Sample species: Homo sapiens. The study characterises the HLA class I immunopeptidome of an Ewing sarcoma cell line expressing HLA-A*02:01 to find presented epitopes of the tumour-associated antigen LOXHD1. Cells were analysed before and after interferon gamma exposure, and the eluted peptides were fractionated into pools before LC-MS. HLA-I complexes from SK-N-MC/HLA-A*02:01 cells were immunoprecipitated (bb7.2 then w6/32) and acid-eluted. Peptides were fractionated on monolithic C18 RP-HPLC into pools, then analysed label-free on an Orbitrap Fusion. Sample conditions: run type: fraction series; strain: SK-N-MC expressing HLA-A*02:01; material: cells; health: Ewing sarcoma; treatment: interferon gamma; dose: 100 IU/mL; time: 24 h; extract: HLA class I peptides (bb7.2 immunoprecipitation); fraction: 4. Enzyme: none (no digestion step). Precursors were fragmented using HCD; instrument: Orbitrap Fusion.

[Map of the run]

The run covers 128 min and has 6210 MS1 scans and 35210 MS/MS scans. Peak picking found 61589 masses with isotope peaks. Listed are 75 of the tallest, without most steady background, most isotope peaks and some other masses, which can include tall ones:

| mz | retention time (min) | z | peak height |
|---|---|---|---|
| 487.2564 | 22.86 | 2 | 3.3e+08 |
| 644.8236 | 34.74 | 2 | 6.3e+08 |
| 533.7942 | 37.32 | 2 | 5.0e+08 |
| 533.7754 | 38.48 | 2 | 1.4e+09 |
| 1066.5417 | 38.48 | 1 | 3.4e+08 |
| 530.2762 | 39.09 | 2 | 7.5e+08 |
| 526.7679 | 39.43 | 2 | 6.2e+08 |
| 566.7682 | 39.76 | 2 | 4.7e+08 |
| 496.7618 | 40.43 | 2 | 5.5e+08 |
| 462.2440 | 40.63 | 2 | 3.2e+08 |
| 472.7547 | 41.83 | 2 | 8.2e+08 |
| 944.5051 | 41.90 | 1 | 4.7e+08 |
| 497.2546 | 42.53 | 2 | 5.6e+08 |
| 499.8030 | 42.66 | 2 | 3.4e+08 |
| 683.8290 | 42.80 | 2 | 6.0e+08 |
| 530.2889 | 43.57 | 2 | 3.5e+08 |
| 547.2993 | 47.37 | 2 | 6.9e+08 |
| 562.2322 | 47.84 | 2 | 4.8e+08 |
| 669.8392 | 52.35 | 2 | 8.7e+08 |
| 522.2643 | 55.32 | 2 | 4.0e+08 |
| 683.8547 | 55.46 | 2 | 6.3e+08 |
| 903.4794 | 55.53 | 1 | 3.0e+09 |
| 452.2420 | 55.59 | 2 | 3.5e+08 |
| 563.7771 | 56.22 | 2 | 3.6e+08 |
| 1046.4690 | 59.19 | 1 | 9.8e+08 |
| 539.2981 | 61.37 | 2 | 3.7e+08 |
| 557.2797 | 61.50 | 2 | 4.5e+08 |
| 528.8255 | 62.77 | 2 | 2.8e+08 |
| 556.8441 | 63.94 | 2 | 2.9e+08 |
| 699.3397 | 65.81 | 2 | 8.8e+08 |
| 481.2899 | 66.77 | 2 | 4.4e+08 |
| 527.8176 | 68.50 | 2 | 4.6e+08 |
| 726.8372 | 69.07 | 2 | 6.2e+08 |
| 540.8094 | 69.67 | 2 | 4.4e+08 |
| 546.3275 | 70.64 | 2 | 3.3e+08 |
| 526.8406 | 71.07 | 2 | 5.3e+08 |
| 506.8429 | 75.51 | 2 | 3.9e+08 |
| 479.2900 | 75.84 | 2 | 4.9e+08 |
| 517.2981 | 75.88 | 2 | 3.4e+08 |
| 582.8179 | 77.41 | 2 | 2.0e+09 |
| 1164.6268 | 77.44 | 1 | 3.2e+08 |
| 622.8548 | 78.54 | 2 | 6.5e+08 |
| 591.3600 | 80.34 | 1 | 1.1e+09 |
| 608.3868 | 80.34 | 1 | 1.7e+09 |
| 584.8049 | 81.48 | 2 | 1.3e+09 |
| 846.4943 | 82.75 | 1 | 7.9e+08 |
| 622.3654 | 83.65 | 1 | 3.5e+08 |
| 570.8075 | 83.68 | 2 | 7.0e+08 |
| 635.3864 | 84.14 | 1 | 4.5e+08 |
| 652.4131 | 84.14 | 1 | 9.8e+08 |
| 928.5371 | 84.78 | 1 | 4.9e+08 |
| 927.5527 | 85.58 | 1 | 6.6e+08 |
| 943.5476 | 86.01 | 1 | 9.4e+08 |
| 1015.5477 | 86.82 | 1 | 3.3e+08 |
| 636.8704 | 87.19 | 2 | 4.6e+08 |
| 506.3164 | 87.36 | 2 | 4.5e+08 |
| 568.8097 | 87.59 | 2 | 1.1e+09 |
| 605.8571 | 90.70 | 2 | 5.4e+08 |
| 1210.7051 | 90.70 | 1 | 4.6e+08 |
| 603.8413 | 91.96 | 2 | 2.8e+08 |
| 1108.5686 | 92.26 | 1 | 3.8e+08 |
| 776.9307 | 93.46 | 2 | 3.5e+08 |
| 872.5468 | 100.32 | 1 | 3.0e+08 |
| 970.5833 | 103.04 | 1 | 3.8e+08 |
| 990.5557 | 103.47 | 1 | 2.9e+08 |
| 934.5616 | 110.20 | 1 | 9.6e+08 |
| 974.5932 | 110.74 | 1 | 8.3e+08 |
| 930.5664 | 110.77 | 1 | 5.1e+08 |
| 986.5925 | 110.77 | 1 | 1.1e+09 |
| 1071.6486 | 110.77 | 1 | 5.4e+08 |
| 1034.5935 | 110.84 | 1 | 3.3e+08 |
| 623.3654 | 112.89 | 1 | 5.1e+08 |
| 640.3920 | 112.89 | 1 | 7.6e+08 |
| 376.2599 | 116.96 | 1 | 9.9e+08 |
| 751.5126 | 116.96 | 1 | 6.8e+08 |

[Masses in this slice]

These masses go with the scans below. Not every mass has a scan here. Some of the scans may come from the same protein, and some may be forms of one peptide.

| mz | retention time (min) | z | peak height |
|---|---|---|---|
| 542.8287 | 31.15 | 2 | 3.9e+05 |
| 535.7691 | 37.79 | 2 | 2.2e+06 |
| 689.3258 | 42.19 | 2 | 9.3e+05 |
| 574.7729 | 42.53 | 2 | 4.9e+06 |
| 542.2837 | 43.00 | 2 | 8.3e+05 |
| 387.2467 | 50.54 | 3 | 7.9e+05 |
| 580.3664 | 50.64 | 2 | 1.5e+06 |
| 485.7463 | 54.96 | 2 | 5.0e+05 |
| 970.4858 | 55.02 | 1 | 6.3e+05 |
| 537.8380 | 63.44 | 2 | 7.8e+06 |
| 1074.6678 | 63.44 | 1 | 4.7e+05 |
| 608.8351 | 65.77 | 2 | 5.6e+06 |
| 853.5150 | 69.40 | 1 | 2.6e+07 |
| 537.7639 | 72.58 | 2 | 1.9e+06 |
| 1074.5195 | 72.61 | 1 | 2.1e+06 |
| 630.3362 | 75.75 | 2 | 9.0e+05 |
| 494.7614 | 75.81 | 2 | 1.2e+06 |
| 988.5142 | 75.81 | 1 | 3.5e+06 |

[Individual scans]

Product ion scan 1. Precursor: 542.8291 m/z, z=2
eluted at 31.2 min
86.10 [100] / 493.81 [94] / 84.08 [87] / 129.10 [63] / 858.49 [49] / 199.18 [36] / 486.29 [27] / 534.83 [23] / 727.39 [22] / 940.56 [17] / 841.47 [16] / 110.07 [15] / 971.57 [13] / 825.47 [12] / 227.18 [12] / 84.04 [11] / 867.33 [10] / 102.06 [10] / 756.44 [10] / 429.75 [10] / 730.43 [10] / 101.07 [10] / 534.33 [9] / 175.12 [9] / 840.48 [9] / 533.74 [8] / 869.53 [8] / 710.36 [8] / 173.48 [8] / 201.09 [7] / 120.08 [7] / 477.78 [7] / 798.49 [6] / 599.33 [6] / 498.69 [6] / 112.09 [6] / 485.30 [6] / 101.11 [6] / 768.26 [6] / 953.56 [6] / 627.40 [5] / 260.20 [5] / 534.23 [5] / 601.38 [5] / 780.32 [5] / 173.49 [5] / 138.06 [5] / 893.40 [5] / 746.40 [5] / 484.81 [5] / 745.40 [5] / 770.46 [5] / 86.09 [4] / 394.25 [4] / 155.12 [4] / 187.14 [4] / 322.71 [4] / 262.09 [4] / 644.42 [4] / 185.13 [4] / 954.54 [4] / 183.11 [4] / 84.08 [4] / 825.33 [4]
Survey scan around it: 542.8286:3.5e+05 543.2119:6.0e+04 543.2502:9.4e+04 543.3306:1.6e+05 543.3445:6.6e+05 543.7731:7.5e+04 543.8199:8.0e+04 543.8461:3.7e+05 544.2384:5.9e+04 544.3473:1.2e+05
Labelled peaks: 260.20 y(2) | 601.38 y(5) | 730.43 y(6) | 858.49 y(7) | 429.75 y(7)^2 | 971.57 y(8) | 486.29 y(8)^2 | 227.18 b(2) | 825.47 b(7) | 953.56 b(8) | 840.48 y(7)-H2O | 954.54 y(8)-NH3 | 477.78 y(8)-NH3^2 | 199.18 a(2) | 84.04 Imm-E-H2O | 84.08 Imm-K-NH3 | 86.10 Imm-L/I | 101.07 Imm-Q | 101.11 Imm-K | 102.06 Imm-E | 112.09 Imm-R-NH3
Top hit: LLQERANKL [good]; ILQERANKL [speculative]
Mass alone cannot separate the I and L versions.
Source protein: Melanoma-associated antigen D1 (MAGED1, Q9Y5V3) (or a close relative)

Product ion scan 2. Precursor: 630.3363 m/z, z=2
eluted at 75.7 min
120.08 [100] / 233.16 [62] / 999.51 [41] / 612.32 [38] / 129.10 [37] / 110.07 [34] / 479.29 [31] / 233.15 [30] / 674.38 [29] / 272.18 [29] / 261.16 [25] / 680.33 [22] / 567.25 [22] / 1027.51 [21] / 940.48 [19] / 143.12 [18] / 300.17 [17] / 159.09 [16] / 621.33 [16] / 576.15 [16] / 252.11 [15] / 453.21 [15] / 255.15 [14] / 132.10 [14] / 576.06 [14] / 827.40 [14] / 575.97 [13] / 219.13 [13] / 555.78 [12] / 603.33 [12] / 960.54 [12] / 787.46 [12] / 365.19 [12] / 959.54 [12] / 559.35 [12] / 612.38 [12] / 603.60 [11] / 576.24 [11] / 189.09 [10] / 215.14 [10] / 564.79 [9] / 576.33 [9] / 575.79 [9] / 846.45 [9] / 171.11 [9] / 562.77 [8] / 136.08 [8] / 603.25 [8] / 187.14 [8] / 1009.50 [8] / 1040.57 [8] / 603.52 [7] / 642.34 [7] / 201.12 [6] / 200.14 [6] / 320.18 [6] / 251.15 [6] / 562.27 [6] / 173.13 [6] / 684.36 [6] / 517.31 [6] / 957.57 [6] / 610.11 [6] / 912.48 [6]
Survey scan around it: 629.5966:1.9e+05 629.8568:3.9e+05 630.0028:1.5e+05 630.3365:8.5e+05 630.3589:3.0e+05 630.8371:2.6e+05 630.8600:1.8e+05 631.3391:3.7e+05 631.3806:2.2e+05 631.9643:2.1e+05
Labelled peaks: 132.10 y(1) | 233.15 y(2) | 320.18 y(3) | 684.36 y(6) | 912.48 y(8) | 999.51 y(9) | 261.16 b(2) | 827.40 b(7) | 940.48 b(8) | 1027.51 b(9) | 564.79 b(10)^2 | 215.14 y(2)-H2O | 1009.50 b(9)-H2O | 555.78 b(10)-H2O^2 | 233.16 a(2) | 621.33 p-H2O^2 | 173.13 int LS-CO | 189.09 int ST | 201.12 int LS | 251.15 int IH | 252.11 int HN | 365.19 int IHN | 453.21 int SDIH | 110.07 Imm-H | 120.08 Imm-F
Top hit: FLSDIHNISTL [firm]
Source protein: 5'-3' exoribonuclease 1 (XRN1, Q8IZH2)

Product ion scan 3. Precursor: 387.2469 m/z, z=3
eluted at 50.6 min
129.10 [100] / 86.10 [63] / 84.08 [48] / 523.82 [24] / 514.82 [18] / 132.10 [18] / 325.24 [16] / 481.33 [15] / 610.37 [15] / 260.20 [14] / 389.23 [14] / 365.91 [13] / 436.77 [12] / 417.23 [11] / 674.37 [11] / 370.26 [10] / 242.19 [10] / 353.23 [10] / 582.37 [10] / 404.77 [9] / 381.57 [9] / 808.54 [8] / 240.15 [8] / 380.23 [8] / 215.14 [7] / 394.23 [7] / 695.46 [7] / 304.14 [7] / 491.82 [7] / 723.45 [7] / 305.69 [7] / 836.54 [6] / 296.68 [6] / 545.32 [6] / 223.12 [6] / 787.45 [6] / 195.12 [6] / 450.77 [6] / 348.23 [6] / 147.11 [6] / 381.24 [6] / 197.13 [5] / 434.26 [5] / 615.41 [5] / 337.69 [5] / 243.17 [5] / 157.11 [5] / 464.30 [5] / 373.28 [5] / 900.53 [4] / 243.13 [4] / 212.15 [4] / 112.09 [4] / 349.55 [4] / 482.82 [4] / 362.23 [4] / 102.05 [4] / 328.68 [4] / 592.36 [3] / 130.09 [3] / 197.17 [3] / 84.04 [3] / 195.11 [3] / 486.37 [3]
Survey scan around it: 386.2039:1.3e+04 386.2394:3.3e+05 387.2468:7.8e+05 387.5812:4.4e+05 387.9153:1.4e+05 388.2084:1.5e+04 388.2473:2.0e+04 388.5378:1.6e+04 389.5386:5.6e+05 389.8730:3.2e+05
Labelled peaks: 132.10 y(1) | 260.20 y(2) | 373.28 y(3) | 486.37 y(4) | 615.41 y(5) | 304.14 b(2) | 417.23 b(3) | 545.32 b(4) | 674.37 b(5) | 337.69 b(5)^2 | 787.45 b(6) | 394.23 b(6)^2 | 900.53 b(7) | 450.77 b(7)^2 | 514.82 b(8)^2 | 242.19 y(2)-H2O | 243.17 y(2)-NH3 | 240.15 b(2)-CH4SO | 353.23 b(3)-CH4SO | 481.33 b(4)-CH4SO | 610.37 b(5)-CH4SO | 328.68 b(5)-H2O^2 | 723.45 b(6)-CH4SO | 836.54 b(7)-CH4SO | 389.23 a(3) | 365.91 p-CH4SO^3 | 381.24 p-H2O^3 | 381.57 p-NH3^3 | 84.04 Imm-E-H2O | 84.08 Imm-K-NH3 | 86.10 Imm-L/I | 102.05 Imm-E | 112.09 Imm-R-NH3
Top hit: RM(ox)LKEILKI [firm]
Source protein: 5'-3' exoribonuclease 1 (XRN1, Q8IZH2)

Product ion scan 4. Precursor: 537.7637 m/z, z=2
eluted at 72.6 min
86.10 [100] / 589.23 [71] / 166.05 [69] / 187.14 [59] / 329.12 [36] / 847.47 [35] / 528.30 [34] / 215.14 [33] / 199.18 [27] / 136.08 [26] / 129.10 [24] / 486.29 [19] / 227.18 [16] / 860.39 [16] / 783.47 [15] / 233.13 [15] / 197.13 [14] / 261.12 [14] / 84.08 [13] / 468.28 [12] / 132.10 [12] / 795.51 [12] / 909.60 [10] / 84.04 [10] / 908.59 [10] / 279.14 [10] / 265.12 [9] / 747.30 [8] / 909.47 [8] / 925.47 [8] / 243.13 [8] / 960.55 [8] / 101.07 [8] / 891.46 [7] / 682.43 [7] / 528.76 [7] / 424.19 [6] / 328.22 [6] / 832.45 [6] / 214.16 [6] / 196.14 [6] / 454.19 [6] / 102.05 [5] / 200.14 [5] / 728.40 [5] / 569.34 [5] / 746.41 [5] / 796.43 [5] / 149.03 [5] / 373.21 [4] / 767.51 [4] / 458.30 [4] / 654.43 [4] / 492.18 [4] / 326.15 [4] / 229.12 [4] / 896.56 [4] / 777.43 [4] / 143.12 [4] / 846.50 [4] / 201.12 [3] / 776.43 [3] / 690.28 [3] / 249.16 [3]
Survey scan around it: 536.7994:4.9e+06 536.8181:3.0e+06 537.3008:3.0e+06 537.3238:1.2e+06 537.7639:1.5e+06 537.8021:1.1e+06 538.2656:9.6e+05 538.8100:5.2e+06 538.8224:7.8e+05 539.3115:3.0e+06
Labelled peaks: 166.05 y(1) | 329.12 y(2) | 492.18 y(3) | 589.23 y(4) | 690.28 y(5) | 747.30 y(6) | 860.39 y(7) | 215.14 b(2) | 328.22 b(3) | 486.29 b(5) | 746.41 b(7) | 909.47 b(8) | 102.05 y(1)-CH4SO | 265.12 y(2)-CH4SO | 197.13 b(2)-H2O | 468.28 b(5)-H2O | 728.40 b(7)-H2O | 891.46 b(8)-H2O | 187.14 a(2) | 458.30 a(5) | 528.76 p-H2O^2 | 233.13 int PY-CO | 261.12 int PY | 424.19 int PYY | 86.10 Imm-L/I | 136.08 Imm-Y
Top hit: TLIGTPYYM(ox) [firm]
Source protein: Serine/threonine-protein kinase Nek4 (NEK4, P51957)
Further peaks fit a co-eluting peptide: ILADRILLM(ox) (2+, m/z 537.32): 227.18 b(2) | 279.14 y(2) | 569.34 b(5) | 682.43 b(6) | 776.43 y(6) | 795.51 b(7) | 847.47 y(7) | 908.59 b(8) | 960.55 y(8)

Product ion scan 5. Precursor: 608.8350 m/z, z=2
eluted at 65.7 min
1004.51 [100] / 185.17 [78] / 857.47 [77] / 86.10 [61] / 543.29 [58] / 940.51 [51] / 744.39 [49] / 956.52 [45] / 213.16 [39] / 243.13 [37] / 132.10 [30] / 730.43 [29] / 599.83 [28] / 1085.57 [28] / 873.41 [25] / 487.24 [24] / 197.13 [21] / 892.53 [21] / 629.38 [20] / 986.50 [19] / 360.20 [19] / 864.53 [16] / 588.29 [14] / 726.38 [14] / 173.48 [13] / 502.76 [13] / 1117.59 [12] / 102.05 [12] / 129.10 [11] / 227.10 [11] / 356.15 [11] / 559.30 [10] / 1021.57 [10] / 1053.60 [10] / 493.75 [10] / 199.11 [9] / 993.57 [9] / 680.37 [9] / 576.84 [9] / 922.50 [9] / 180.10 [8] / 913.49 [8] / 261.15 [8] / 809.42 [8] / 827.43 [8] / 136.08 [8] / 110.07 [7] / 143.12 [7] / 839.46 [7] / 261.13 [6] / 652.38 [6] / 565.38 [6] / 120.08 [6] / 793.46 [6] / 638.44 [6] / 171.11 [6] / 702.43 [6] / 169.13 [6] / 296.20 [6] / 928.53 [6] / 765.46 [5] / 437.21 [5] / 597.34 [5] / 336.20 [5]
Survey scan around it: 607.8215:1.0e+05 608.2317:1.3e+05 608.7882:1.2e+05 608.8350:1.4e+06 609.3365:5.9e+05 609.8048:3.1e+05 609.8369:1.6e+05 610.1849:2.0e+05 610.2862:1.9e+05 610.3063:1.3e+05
Labelled peaks: 132.10 y(1) | 261.15 y(2) | 487.24 y(4) | 588.29 y(5) | 744.39 y(6) | 857.47 y(7) | 1004.51 y(8) | 502.76 y(8)^2 | 1117.59 y(9) | 559.30 y(9)^2 | 213.16 b(2) | 360.20 b(3) | 629.38 b(5) | 730.43 b(6) | 956.52 b(8) | 1085.57 b(9) | 543.29 b(9)^2 | 243.13 y(2)-H2O | 726.38 y(6)-H2O | 839.46 y(7)-H2O | 940.51 y(8)-CH4SO | 986.50 y(8)-H2O | 493.75 y(8)-H2O^2 | 1053.60 y(9)-CH4SO | 296.20 b(3)-CH4SO | 565.38 b(5)-CH4SO | 892.53 b(8)-CH4SO | 1021.57 b(9)-CH4SO | 185.17 a(2) | 702.43 a(6) | 928.53 a(8) | 576.84 p-CH4SO^2 | 599.83 p-H2O^2 | 171.11 int TP-CO | 199.11 int TP | 227.10 int PE | 261.13 int LM(ox) | 356.15 int PEE | 86.10 Imm-L/I | 102.05 Imm-E
Top hit: VLM(ox)IRTPEEL [firm]
Source protein: Catenin alpha-1 (CTNNA1, P35221) (or a close relative)

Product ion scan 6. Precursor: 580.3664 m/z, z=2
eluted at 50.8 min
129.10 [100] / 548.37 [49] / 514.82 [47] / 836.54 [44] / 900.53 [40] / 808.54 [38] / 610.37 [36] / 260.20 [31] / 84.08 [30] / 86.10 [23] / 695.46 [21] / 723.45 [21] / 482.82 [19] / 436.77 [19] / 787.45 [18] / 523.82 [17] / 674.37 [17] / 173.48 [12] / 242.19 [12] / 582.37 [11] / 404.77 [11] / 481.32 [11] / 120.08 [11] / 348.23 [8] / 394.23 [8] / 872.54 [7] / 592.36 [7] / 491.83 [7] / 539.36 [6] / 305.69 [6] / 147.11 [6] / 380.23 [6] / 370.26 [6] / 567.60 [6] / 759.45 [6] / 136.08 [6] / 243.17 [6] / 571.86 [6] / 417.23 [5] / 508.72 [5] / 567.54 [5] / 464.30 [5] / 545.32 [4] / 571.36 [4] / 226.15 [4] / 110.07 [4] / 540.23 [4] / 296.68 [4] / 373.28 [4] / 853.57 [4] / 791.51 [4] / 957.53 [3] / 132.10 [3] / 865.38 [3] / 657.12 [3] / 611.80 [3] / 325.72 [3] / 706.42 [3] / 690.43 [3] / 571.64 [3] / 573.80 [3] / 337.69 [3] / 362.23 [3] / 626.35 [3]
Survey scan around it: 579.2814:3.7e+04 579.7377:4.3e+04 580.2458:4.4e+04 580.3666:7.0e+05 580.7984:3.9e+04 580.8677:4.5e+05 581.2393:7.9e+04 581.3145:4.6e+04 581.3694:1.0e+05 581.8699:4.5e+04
The same neutral mass as scan 3, at another charge and at about the same time. Shared peaks include that scan's b(5)^2, b(6), b(6)^2, b(7), b(8)^2, y(1), y(2) and y(3).
Labelled peaks: 132.10 y(1) | 260.20 y(2) | 373.28 y(3) | 417.23 b(3) | 545.32 b(4) | 674.37 b(5) | 337.69 b(5)^2 | 787.45 b(6) | 394.23 b(6)^2 | 900.53 b(7) | 514.82 b(8)^2 | 242.19 y(2)-H2O | 243.17 y(2)-NH3 | 481.32 b(4)-CH4SO | 610.37 b(5)-CH4SO | 723.45 b(6)-CH4SO | 836.54 b(7)-CH4SO | 759.45 a(6) | 872.54 a(7) | 548.37 p-CH4SO^2 | 571.36 p-H2O^2 | 571.86 p-NH3^2 | 84.08 Imm-K-NH3 | 86.10 Imm-L/I
Top hit: RM(ox)LKEILKI [firm]
Source protein: 5'-3' exoribonuclease 1 (XRN1, Q8IZH2)

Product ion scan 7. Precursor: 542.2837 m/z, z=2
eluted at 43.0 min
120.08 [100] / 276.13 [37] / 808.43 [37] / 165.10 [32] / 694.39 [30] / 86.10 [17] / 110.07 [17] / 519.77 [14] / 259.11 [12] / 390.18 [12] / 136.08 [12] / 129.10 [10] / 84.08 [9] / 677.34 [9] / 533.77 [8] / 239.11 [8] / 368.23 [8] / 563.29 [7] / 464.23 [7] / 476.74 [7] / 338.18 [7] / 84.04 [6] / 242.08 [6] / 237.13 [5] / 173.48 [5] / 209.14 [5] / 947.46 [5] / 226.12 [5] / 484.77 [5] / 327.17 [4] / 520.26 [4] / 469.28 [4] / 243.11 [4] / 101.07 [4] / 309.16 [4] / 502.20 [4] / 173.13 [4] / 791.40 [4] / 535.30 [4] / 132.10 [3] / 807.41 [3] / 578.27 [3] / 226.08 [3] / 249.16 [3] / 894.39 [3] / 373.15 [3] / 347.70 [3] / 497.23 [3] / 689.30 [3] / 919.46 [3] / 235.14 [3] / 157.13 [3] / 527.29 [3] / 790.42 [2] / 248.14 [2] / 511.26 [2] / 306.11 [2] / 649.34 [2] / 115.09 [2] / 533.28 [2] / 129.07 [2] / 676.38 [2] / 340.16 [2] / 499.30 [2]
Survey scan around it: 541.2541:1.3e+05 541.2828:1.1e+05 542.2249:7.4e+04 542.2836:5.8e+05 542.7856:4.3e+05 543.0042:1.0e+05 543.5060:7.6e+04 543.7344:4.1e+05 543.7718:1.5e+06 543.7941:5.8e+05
Labelled peaks: 132.10 y(1) | 368.23 y(3) | 469.28 y(4) | 235.14 y(4)^2 | 694.39 y(6) | 347.70 y(6)^2 | 808.43 y(7) | 276.13 b(2) | 390.18 b(3) | 476.74 b(8)^2 | 676.38 y(6)-H2O | 790.42 y(7)-H2O | 791.40 y(7)-NH3 | 919.46 y(8)-NH3 | 259.11 b(2)-NH3 | 373.15 b(3)-NH3 | 248.14 a(2) | 533.28 p-H2O^2 | 533.77 p-NH3^2 | 209.14 int HV-CO | 226.12 int PQ | 237.13 int HV | 239.11 int TH | 243.11 int QN | 309.16 int PQT-H2O | 327.17 int PQT | 338.18 int THV | 340.16 int QNP | 464.23 int PQTH | 563.29 int PQTHV | 84.04 Imm-Q-NH3 | 86.10 Imm-L/I | 101.07 Imm-Q | 110.07 Imm-H | 120.08 Imm-F
Top hit: FQNPQTHVI [firm]
Source protein: Cytochrome b-c1 complex subunit 2, mitochondrial (UQCRC2, P22695)

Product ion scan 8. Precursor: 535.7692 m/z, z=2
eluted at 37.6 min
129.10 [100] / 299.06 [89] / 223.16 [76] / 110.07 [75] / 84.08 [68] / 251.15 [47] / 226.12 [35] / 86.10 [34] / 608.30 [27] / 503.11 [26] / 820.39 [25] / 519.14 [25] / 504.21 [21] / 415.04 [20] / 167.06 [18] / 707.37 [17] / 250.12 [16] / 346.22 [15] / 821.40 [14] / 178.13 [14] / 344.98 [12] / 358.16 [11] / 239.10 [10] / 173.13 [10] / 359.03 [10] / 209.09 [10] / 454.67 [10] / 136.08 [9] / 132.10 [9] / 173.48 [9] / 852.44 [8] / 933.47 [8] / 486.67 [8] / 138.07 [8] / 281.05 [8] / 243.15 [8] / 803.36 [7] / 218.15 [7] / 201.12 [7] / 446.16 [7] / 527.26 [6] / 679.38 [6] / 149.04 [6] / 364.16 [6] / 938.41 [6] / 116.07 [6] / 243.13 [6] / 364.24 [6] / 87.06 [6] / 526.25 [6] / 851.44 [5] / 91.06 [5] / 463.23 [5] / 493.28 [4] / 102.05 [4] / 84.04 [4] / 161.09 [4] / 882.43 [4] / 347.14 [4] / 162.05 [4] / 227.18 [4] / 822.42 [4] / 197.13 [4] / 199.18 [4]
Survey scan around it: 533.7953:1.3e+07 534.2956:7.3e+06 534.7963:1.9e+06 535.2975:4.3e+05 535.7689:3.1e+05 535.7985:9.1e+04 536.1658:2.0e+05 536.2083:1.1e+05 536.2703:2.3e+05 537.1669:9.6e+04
Labelled peaks: 250.12 y(2) | 364.16 y(3) | 463.23 y(4) | 820.39 y(7) | 933.47 y(8) | 251.15 b(2) | 364.24 b(3) | 493.28 b(4) | 608.30 b(5) | 707.37 b(6) | 347.14 y(3)-NH3 | 803.36 y(7)-NH3 | 346.22 b(3)-H2O | 223.16 a(2) | 679.38 a(6) | 527.26 p-NH3^2 | 358.16 int LED | 84.04 Imm-E-H2O | 84.08 Imm-K-NH3 | 86.10 Imm-L/I | 87.06 Imm-N | 102.05 Imm-E | 110.07 Imm-H
Top hit: HILEDVNKC [firm]
Source protein: Catenin alpha-1 (CTNNA1, P35221) (or a close relative)

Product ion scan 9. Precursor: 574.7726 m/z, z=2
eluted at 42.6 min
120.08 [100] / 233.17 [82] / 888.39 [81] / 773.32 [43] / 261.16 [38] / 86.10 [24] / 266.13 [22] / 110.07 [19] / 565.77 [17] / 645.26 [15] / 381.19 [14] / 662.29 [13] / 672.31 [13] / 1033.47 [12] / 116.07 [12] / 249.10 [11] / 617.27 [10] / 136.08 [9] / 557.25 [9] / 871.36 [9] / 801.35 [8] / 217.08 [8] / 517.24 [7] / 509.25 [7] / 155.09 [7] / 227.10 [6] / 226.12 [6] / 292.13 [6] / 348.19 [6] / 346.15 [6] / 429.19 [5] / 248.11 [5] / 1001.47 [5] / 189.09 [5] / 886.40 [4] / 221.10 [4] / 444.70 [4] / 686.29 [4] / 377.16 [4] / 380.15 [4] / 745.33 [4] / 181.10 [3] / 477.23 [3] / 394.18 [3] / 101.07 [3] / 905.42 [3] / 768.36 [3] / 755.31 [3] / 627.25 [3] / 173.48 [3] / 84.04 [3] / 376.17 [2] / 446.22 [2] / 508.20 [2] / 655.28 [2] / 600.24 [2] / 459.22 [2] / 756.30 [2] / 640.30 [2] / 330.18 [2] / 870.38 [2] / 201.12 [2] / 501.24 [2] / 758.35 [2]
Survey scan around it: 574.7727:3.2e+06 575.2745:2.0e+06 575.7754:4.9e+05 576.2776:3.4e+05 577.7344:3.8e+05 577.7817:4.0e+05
Labelled peaks: 116.07 y(1) | 381.19 y(3) | 509.25 y(4) | 672.31 y(5) | 801.35 y(6) | 888.39 y(7) | 444.70 y(7)^2 | 1001.47 y(8) | 501.24 y(8)^2 | 261.16 b(2) | 348.19 b(3) | 477.23 b(4) | 640.30 b(5) | 768.36 b(6) | 905.42 b(7) | 1033.47 b(8) | 517.24 b(8)^2 | 226.12 y(2)-H2O | 227.10 y(2)-NH3 | 655.28 y(5)-NH3 | 870.38 y(7)-H2O | 871.36 y(7)-NH3 | 330.18 b(3)-H2O | 459.22 b(4)-H2O | 233.17 a(2) | 565.77 p-H2O^2 | 189.09 int SE-CO | 201.12 int LS | 217.08 int SE | 266.13 int QH | 292.13 int YQ | 380.15 int SEY | 394.18 int QHQ | 429.19 int YQH | 508.20 int SEYQ | 557.25 int YQHQ | 84.04 Imm-E-H2O | 86.10 Imm-L/I | 101.07 Imm-Q | 110.07 Imm-H | 120.08 Imm-F | 136.08 Imm-Y
Top hit: FLSEYQHQP [firm]
Source protein: Protein HEXIM1 (HEXIM1, O94992)

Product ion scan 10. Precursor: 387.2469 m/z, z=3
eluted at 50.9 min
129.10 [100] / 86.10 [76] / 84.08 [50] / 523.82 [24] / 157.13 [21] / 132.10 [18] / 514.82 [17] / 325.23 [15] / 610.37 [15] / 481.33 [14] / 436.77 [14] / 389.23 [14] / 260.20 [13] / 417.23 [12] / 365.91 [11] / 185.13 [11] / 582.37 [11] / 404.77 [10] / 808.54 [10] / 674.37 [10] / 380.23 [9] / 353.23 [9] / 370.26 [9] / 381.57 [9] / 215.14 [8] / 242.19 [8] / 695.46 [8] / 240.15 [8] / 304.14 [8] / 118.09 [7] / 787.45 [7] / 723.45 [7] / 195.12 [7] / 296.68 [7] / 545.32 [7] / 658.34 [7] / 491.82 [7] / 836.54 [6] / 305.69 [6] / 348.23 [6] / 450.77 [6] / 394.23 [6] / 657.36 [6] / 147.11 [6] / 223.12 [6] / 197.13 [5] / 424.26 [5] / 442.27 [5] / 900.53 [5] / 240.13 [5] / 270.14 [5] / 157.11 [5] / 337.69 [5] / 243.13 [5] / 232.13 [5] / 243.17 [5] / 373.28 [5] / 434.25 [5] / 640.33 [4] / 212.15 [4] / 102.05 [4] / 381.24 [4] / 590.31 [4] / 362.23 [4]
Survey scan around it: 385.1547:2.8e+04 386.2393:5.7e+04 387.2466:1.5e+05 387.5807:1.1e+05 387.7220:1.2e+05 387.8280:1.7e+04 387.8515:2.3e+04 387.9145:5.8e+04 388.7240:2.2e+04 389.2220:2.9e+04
Same precursor as scan 3 and at about the same time. The peaks in common include that scan's b(6), b(6)^2, b(7), b(7)^2, b(8)^2, y(1), y(2) and y(3).
Labelled peaks: 132.10 y(1) | 260.20 y(2) | 373.28 y(3) | 304.14 b(2) | 417.23 b(3) | 545.32 b(4) | 674.37 b(5) | 337.69 b(5)^2 | 787.45 b(6) | 394.23 b(6)^2 | 900.53 b(7) | 450.77 b(7)^2 | 514.82 b(8)^2 | 242.19 y(2)-H2O | 243.17 y(2)-NH3 | 240.15 b(2)-CH4SO | 353.23 b(3)-CH4SO | 481.33 b(4)-CH4SO | 610.37 b(5)-CH4SO | 723.45 b(6)-CH4SO | 836.54 b(7)-CH4SO | 389.23 a(3) | 365.91 p-CH4SO^3 | 381.24 p-H2O^3 | 381.57 p-NH3^3 | 84.08 Imm-K-NH3 | 86.10 Imm-L/I | 102.05 Imm-E
Top hit: RM(ox)LKEILKI [firm]
Source protein: 5'-3' exoribonuclease 1 (XRN1, Q8IZH2)

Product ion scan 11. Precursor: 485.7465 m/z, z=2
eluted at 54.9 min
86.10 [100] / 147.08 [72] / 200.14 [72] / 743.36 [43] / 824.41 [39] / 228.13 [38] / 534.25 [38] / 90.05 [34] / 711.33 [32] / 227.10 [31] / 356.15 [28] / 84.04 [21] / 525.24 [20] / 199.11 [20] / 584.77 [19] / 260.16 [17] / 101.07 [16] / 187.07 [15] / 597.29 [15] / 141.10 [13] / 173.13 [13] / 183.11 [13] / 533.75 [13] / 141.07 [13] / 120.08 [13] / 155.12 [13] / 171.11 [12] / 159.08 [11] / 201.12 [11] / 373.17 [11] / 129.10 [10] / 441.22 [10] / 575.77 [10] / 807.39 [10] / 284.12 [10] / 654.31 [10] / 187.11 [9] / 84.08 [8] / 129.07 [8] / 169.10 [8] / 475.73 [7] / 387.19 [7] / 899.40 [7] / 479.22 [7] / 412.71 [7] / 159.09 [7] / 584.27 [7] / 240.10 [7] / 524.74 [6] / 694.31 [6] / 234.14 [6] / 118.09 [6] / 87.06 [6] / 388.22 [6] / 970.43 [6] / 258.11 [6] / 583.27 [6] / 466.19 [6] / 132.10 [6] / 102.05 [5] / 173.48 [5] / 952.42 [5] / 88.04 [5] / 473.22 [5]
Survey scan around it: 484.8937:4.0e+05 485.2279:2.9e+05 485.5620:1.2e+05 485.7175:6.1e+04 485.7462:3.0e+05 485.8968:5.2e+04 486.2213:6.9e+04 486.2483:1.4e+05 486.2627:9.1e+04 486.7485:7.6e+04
Labelled peaks: 90.05 y(1) | 147.08 y(2) | 260.16 y(3) | 388.22 y(4) | 743.36 y(7) | 228.13 b(2) | 583.27 b(5) | 711.33 b(6) | 824.41 b(7) | 129.07 y(2)-H2O | 694.31 b(6)-NH3 | 807.39 b(7)-NH3 | 87.06 a(1) | 200.14 a(2) | 171.11 int LG | 199.11 int PE-CO | 227.10 int PE | 240.10 int EQ-H2O | 258.11 int EQ | 356.15 int PEE | 597.29 int PEEQL | 654.31 int PEEQLG | 84.04 Imm-E-H2O | 86.10 Imm-L/I | 101.07 Imm-Q | 102.05 Imm-E
Top hit: NLPEEQLGA [firm]
Source protein: COMM domain-containing protein 5 (COMMD5, Q9GZQ3)

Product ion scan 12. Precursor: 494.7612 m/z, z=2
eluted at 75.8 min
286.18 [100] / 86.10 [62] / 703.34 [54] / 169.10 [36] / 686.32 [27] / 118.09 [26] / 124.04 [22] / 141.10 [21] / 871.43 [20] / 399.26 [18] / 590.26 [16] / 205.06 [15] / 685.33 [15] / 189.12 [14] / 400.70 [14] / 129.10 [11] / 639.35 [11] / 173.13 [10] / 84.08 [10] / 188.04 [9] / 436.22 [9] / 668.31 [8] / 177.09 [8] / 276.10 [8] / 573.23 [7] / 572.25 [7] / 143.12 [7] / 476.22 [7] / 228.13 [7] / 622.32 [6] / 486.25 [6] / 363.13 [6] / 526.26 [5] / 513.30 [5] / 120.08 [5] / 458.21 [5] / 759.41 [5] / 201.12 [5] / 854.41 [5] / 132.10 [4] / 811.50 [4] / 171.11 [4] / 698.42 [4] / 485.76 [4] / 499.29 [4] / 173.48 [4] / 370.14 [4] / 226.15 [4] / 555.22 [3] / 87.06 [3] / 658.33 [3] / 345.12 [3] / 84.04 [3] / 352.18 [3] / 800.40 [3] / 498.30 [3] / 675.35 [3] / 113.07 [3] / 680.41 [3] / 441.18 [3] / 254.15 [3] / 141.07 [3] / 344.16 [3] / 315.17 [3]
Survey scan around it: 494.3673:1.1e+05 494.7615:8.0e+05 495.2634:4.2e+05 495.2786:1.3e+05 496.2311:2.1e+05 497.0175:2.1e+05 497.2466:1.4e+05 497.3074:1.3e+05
Labelled peaks: 118.09 y(1) | 189.12 y(2) | 286.18 y(3) | 399.26 y(4) | 513.30 y(5) | 205.06 b(2) | 276.10 b(3) | 363.13 b(4) | 476.22 b(5) | 590.26 b(6) | 703.34 b(7) | 800.40 b(8) | 871.43 b(9) | 171.11 y(2)-H2O | 141.07 b(2)-CH4SO | 345.12 b(4)-H2O | 458.21 b(5)-H2O | 526.26 b(6)-CH4SO | 572.25 b(6)-H2O | 573.23 b(6)-NH3 | 639.35 b(7)-CH4SO | 685.33 b(7)-H2O | 686.32 b(7)-NH3 | 854.41 b(9)-NH3 | 675.35 a(7) | 485.76 p-H2O^2 | 486.25 p-NH3^2 | 141.10 int PA-CO | 169.10 int PA | 173.13 int SL-CO | 201.12 int SL | 228.13 int LN | 315.17 int SLN | 86.10 Imm-L/I | 87.06 Imm-N
Top hit: GM(ox)ASLNLPAV [firm]
Source protein: Catenin alpha-1 (CTNNA1, P35221)

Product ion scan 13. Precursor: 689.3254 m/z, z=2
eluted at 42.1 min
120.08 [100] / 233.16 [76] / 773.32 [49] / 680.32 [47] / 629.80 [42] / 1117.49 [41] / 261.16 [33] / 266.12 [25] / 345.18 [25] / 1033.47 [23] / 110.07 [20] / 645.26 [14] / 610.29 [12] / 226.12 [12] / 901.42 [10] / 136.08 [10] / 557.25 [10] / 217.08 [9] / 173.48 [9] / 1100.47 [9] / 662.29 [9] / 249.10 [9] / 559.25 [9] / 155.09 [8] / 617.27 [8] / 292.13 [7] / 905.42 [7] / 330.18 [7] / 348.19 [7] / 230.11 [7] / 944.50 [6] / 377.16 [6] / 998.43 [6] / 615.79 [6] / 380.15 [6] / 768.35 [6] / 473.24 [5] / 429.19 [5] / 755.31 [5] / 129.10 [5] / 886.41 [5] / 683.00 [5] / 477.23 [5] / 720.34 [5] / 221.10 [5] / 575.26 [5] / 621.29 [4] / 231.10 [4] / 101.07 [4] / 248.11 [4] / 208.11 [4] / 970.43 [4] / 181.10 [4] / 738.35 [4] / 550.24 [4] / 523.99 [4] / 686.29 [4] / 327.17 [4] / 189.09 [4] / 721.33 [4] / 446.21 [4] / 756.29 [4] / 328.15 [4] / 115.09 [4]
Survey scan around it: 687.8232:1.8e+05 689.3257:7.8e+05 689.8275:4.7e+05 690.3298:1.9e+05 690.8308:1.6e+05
Against scan 9, the neutral mass is about 229.11 Da heavier. The peaks in common include scan 9's b(2), b(3), b(4), b(6), b(7) and b(8). Moved by the same mass: that scan's y(1) to 345.18 (y(3) here), y(3) to 610.29 (y(5) here), y(4) to 738.35 (y(6) here), y(5) to 901.42 (y(7) here), y(7) to 1117.49 (y(9) here).
Labelled peaks: 345.18 y(3) | 473.24 y(4) | 610.29 y(5) | 738.35 y(6) | 901.42 y(7) | 1117.49 y(9) | 559.25 y(9)^2 | 615.79 y(10)^2 | 261.16 b(2) | 348.19 b(3) | 477.23 b(4) | 768.35 b(6) | 905.42 b(7) | 1033.47 b(8) | 629.80 b(10)^2 | 230.11 y(2)-H2O | 231.10 y(2)-NH3 | 327.17 y(3)-H2O | 328.15 y(3)-NH3 | 720.34 y(6)-H2O | 721.33 y(6)-NH3 | 1100.47 y(9)-NH3 | 550.24 y(9)-H2O^2 | 330.18 b(3)-H2O | 233.16 a(2) | 680.32 p-H2O^2 | 189.09 int SE-CO | 217.08 int SE | 226.12 int QP | 266.12 int QH | 292.13 int YQ | 380.15 int SEY | 429.19 int YQH | 557.25 int YQHQ | 101.07 Imm-Q | 110.07 Imm-H | 120.08 Imm-F | 136.08 Imm-Y
Top hit: FLSEYQHQPQT [firm]
Source protein: Protein HEXIM1 (HEXIM1, O94992)

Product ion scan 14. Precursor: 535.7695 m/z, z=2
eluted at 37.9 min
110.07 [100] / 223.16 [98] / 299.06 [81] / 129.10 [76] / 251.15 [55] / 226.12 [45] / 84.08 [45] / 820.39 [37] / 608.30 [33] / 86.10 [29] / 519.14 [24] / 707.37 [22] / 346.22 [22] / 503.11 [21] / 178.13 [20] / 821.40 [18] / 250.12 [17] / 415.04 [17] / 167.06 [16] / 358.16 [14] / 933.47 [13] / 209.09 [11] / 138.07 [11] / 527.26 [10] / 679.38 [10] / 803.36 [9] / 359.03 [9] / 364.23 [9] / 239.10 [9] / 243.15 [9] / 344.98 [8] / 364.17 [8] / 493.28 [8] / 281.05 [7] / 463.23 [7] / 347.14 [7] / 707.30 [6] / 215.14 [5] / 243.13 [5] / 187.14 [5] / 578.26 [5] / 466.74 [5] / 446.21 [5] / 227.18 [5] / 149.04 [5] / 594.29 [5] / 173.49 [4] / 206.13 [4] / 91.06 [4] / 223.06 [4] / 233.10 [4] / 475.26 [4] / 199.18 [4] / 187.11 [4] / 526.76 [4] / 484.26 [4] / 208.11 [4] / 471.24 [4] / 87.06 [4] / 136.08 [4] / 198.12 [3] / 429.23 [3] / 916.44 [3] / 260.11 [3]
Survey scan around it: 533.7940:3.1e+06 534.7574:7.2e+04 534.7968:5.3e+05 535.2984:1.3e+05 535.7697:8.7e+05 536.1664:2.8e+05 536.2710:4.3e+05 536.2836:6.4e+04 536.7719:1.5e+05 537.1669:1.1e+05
Same precursor as scan 8 and at about the same time. The peaks in common include that scan's b(4), b(5), b(6), y(2), y(3), y(4), y(7) and y(8).
Labelled peaks: 250.12 y(2) | 364.17 y(3) | 463.23 y(4) | 578.26 y(5) | 707.30 y(6) | 820.39 y(7) | 933.47 y(8) | 251.15 b(2) | 364.23 b(3) | 493.28 b(4) | 608.30 b(5) | 707.37 b(6) | 475.26 b(8)^2 | 233.10 y(2)-NH3 | 347.14 y(3)-NH3 | 446.21 y(4)-NH3 | 803.36 y(7)-NH3 | 916.44 y(8)-NH3 | 346.22 b(3)-H2O | 466.74 b(8)-NH3^2 | 223.16 a(2) | 679.38 a(6) | 526.76 p-H2O^2 | 527.26 p-NH3^2 | 199.18 int IL-CO | 215.14 int LE-CO | 227.18 int IL | 243.13 int LE | 243.15 int NK | 358.16 int LED | 471.24 int ILED | 84.08 Imm-K-NH3 | 86.10 Imm-L/I | 87.06 Imm-N | 110.07 Imm-H
Top hit: HILEDVNKC [firm]
Source protein: Catenin alpha-1 (CTNNA1, P35221) (or a close relative)

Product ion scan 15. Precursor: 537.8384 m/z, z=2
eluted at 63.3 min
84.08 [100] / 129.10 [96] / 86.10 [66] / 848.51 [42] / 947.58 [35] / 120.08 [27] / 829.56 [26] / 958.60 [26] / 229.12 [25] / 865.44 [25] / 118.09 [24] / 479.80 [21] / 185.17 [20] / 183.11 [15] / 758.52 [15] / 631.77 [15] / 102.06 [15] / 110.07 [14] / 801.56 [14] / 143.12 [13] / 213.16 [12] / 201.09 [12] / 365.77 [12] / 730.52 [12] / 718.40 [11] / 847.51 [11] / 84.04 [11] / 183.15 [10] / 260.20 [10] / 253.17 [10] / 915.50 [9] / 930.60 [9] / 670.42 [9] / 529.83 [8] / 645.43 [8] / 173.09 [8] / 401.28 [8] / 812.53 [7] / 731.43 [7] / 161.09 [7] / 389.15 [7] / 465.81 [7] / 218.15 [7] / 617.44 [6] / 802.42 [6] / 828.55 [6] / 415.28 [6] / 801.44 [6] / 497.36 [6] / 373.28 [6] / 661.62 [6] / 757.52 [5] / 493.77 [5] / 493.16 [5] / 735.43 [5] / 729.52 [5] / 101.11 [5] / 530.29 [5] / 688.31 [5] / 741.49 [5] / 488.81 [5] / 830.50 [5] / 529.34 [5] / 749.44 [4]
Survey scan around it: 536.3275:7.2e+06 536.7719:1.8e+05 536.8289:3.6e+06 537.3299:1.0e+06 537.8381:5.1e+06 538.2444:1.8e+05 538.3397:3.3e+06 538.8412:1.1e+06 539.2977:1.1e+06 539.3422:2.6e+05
Labelled peaks: 118.09 y(1) | 847.51 y(7) | 497.36 b(4) | 828.55 b(7) | 229.12 y(2)-H2O | 101.11 a(1) | 84.04 Imm-E-H2O | 84.08 Imm-K-NH3 | 86.10 Imm-L/I | 102.06 Imm-E | 120.08 Imm-F
Top hit: KVLRFIAEV [firm]
Source protein: Melanoma-associated antigen D1 (MAGED1, Q9Y5V3)

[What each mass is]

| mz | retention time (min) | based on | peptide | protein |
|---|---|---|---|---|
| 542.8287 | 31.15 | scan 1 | LLQERANKL | MAGED1 (or a close relative) |
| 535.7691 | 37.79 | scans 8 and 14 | HILEDVNKC | CTNNA1 (or a close relative) |
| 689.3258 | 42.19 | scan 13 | FLSEYQHQPQT | HEXIM1 |
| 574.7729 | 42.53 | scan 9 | FLSEYQHQP | HEXIM1 |
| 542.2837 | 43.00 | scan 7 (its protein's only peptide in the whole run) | FQNPQTHVI | UQCRC2 (rests on one peptide) |
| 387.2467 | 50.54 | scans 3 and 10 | RM(ox)LKEILKI | XRN1 |
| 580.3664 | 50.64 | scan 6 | RM(ox)LKEILKI | XRN1 |
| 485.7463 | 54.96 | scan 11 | NLPEEQLGA | COMMD5 |
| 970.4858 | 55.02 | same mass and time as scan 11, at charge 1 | NLPEEQLGA | COMMD5 |
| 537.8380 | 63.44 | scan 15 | KVLRFIAEV | MAGED1 |
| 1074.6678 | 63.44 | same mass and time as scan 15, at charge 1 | KVLRFIAEV | MAGED1 |
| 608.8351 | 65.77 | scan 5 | VLM(ox)IRTPEEL | CTNNA1 (or a close relative) |
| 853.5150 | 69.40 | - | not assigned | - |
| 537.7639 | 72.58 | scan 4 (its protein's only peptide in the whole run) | TLIGTPYYM(ox) | NEK4 (rests on one peptide) |
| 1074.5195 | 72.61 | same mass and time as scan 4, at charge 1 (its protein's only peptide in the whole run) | TLIGTPYYM(ox) | NEK4 (rests on one peptide) |
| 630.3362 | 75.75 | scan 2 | FLSDIHNISTL | XRN1 |
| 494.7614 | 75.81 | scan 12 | GM(ox)ASLNLPAV | CTNNA1 |
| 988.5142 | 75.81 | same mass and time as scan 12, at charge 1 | GM(ox)ASLNLPAV | CTNNA1 |

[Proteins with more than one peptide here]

- Scans 1 and 15: 2 peptides of Melanoma-associated antigen D1 (MAGED1, Q9Y5V3). These scans cover residues 470-478 and 646-654 of its 778 residues. 1 of the peptides could also come from a close relative.
- Scans 2, 3, 6 and 10: 2 peptides of 5'-3' exoribonuclease 1 (XRN1, Q8IZH2). These scans cover residues 488-498 and 1357-1365 of its 1706 residues.
- Scans 5, 8, 12 and 14: 3 peptides of Catenin alpha-1 (CTNNA1, P35221). These scans cover residues 518-526, 629-638 and 848-857 of its 906 residues. 2 of the peptides could also come from a close relative.
- Scans 9 and 13: 2 peptides of Protein HEXIM1 (HEXIM1, O94992). These scans cover residues 5-15 of its 359 residues.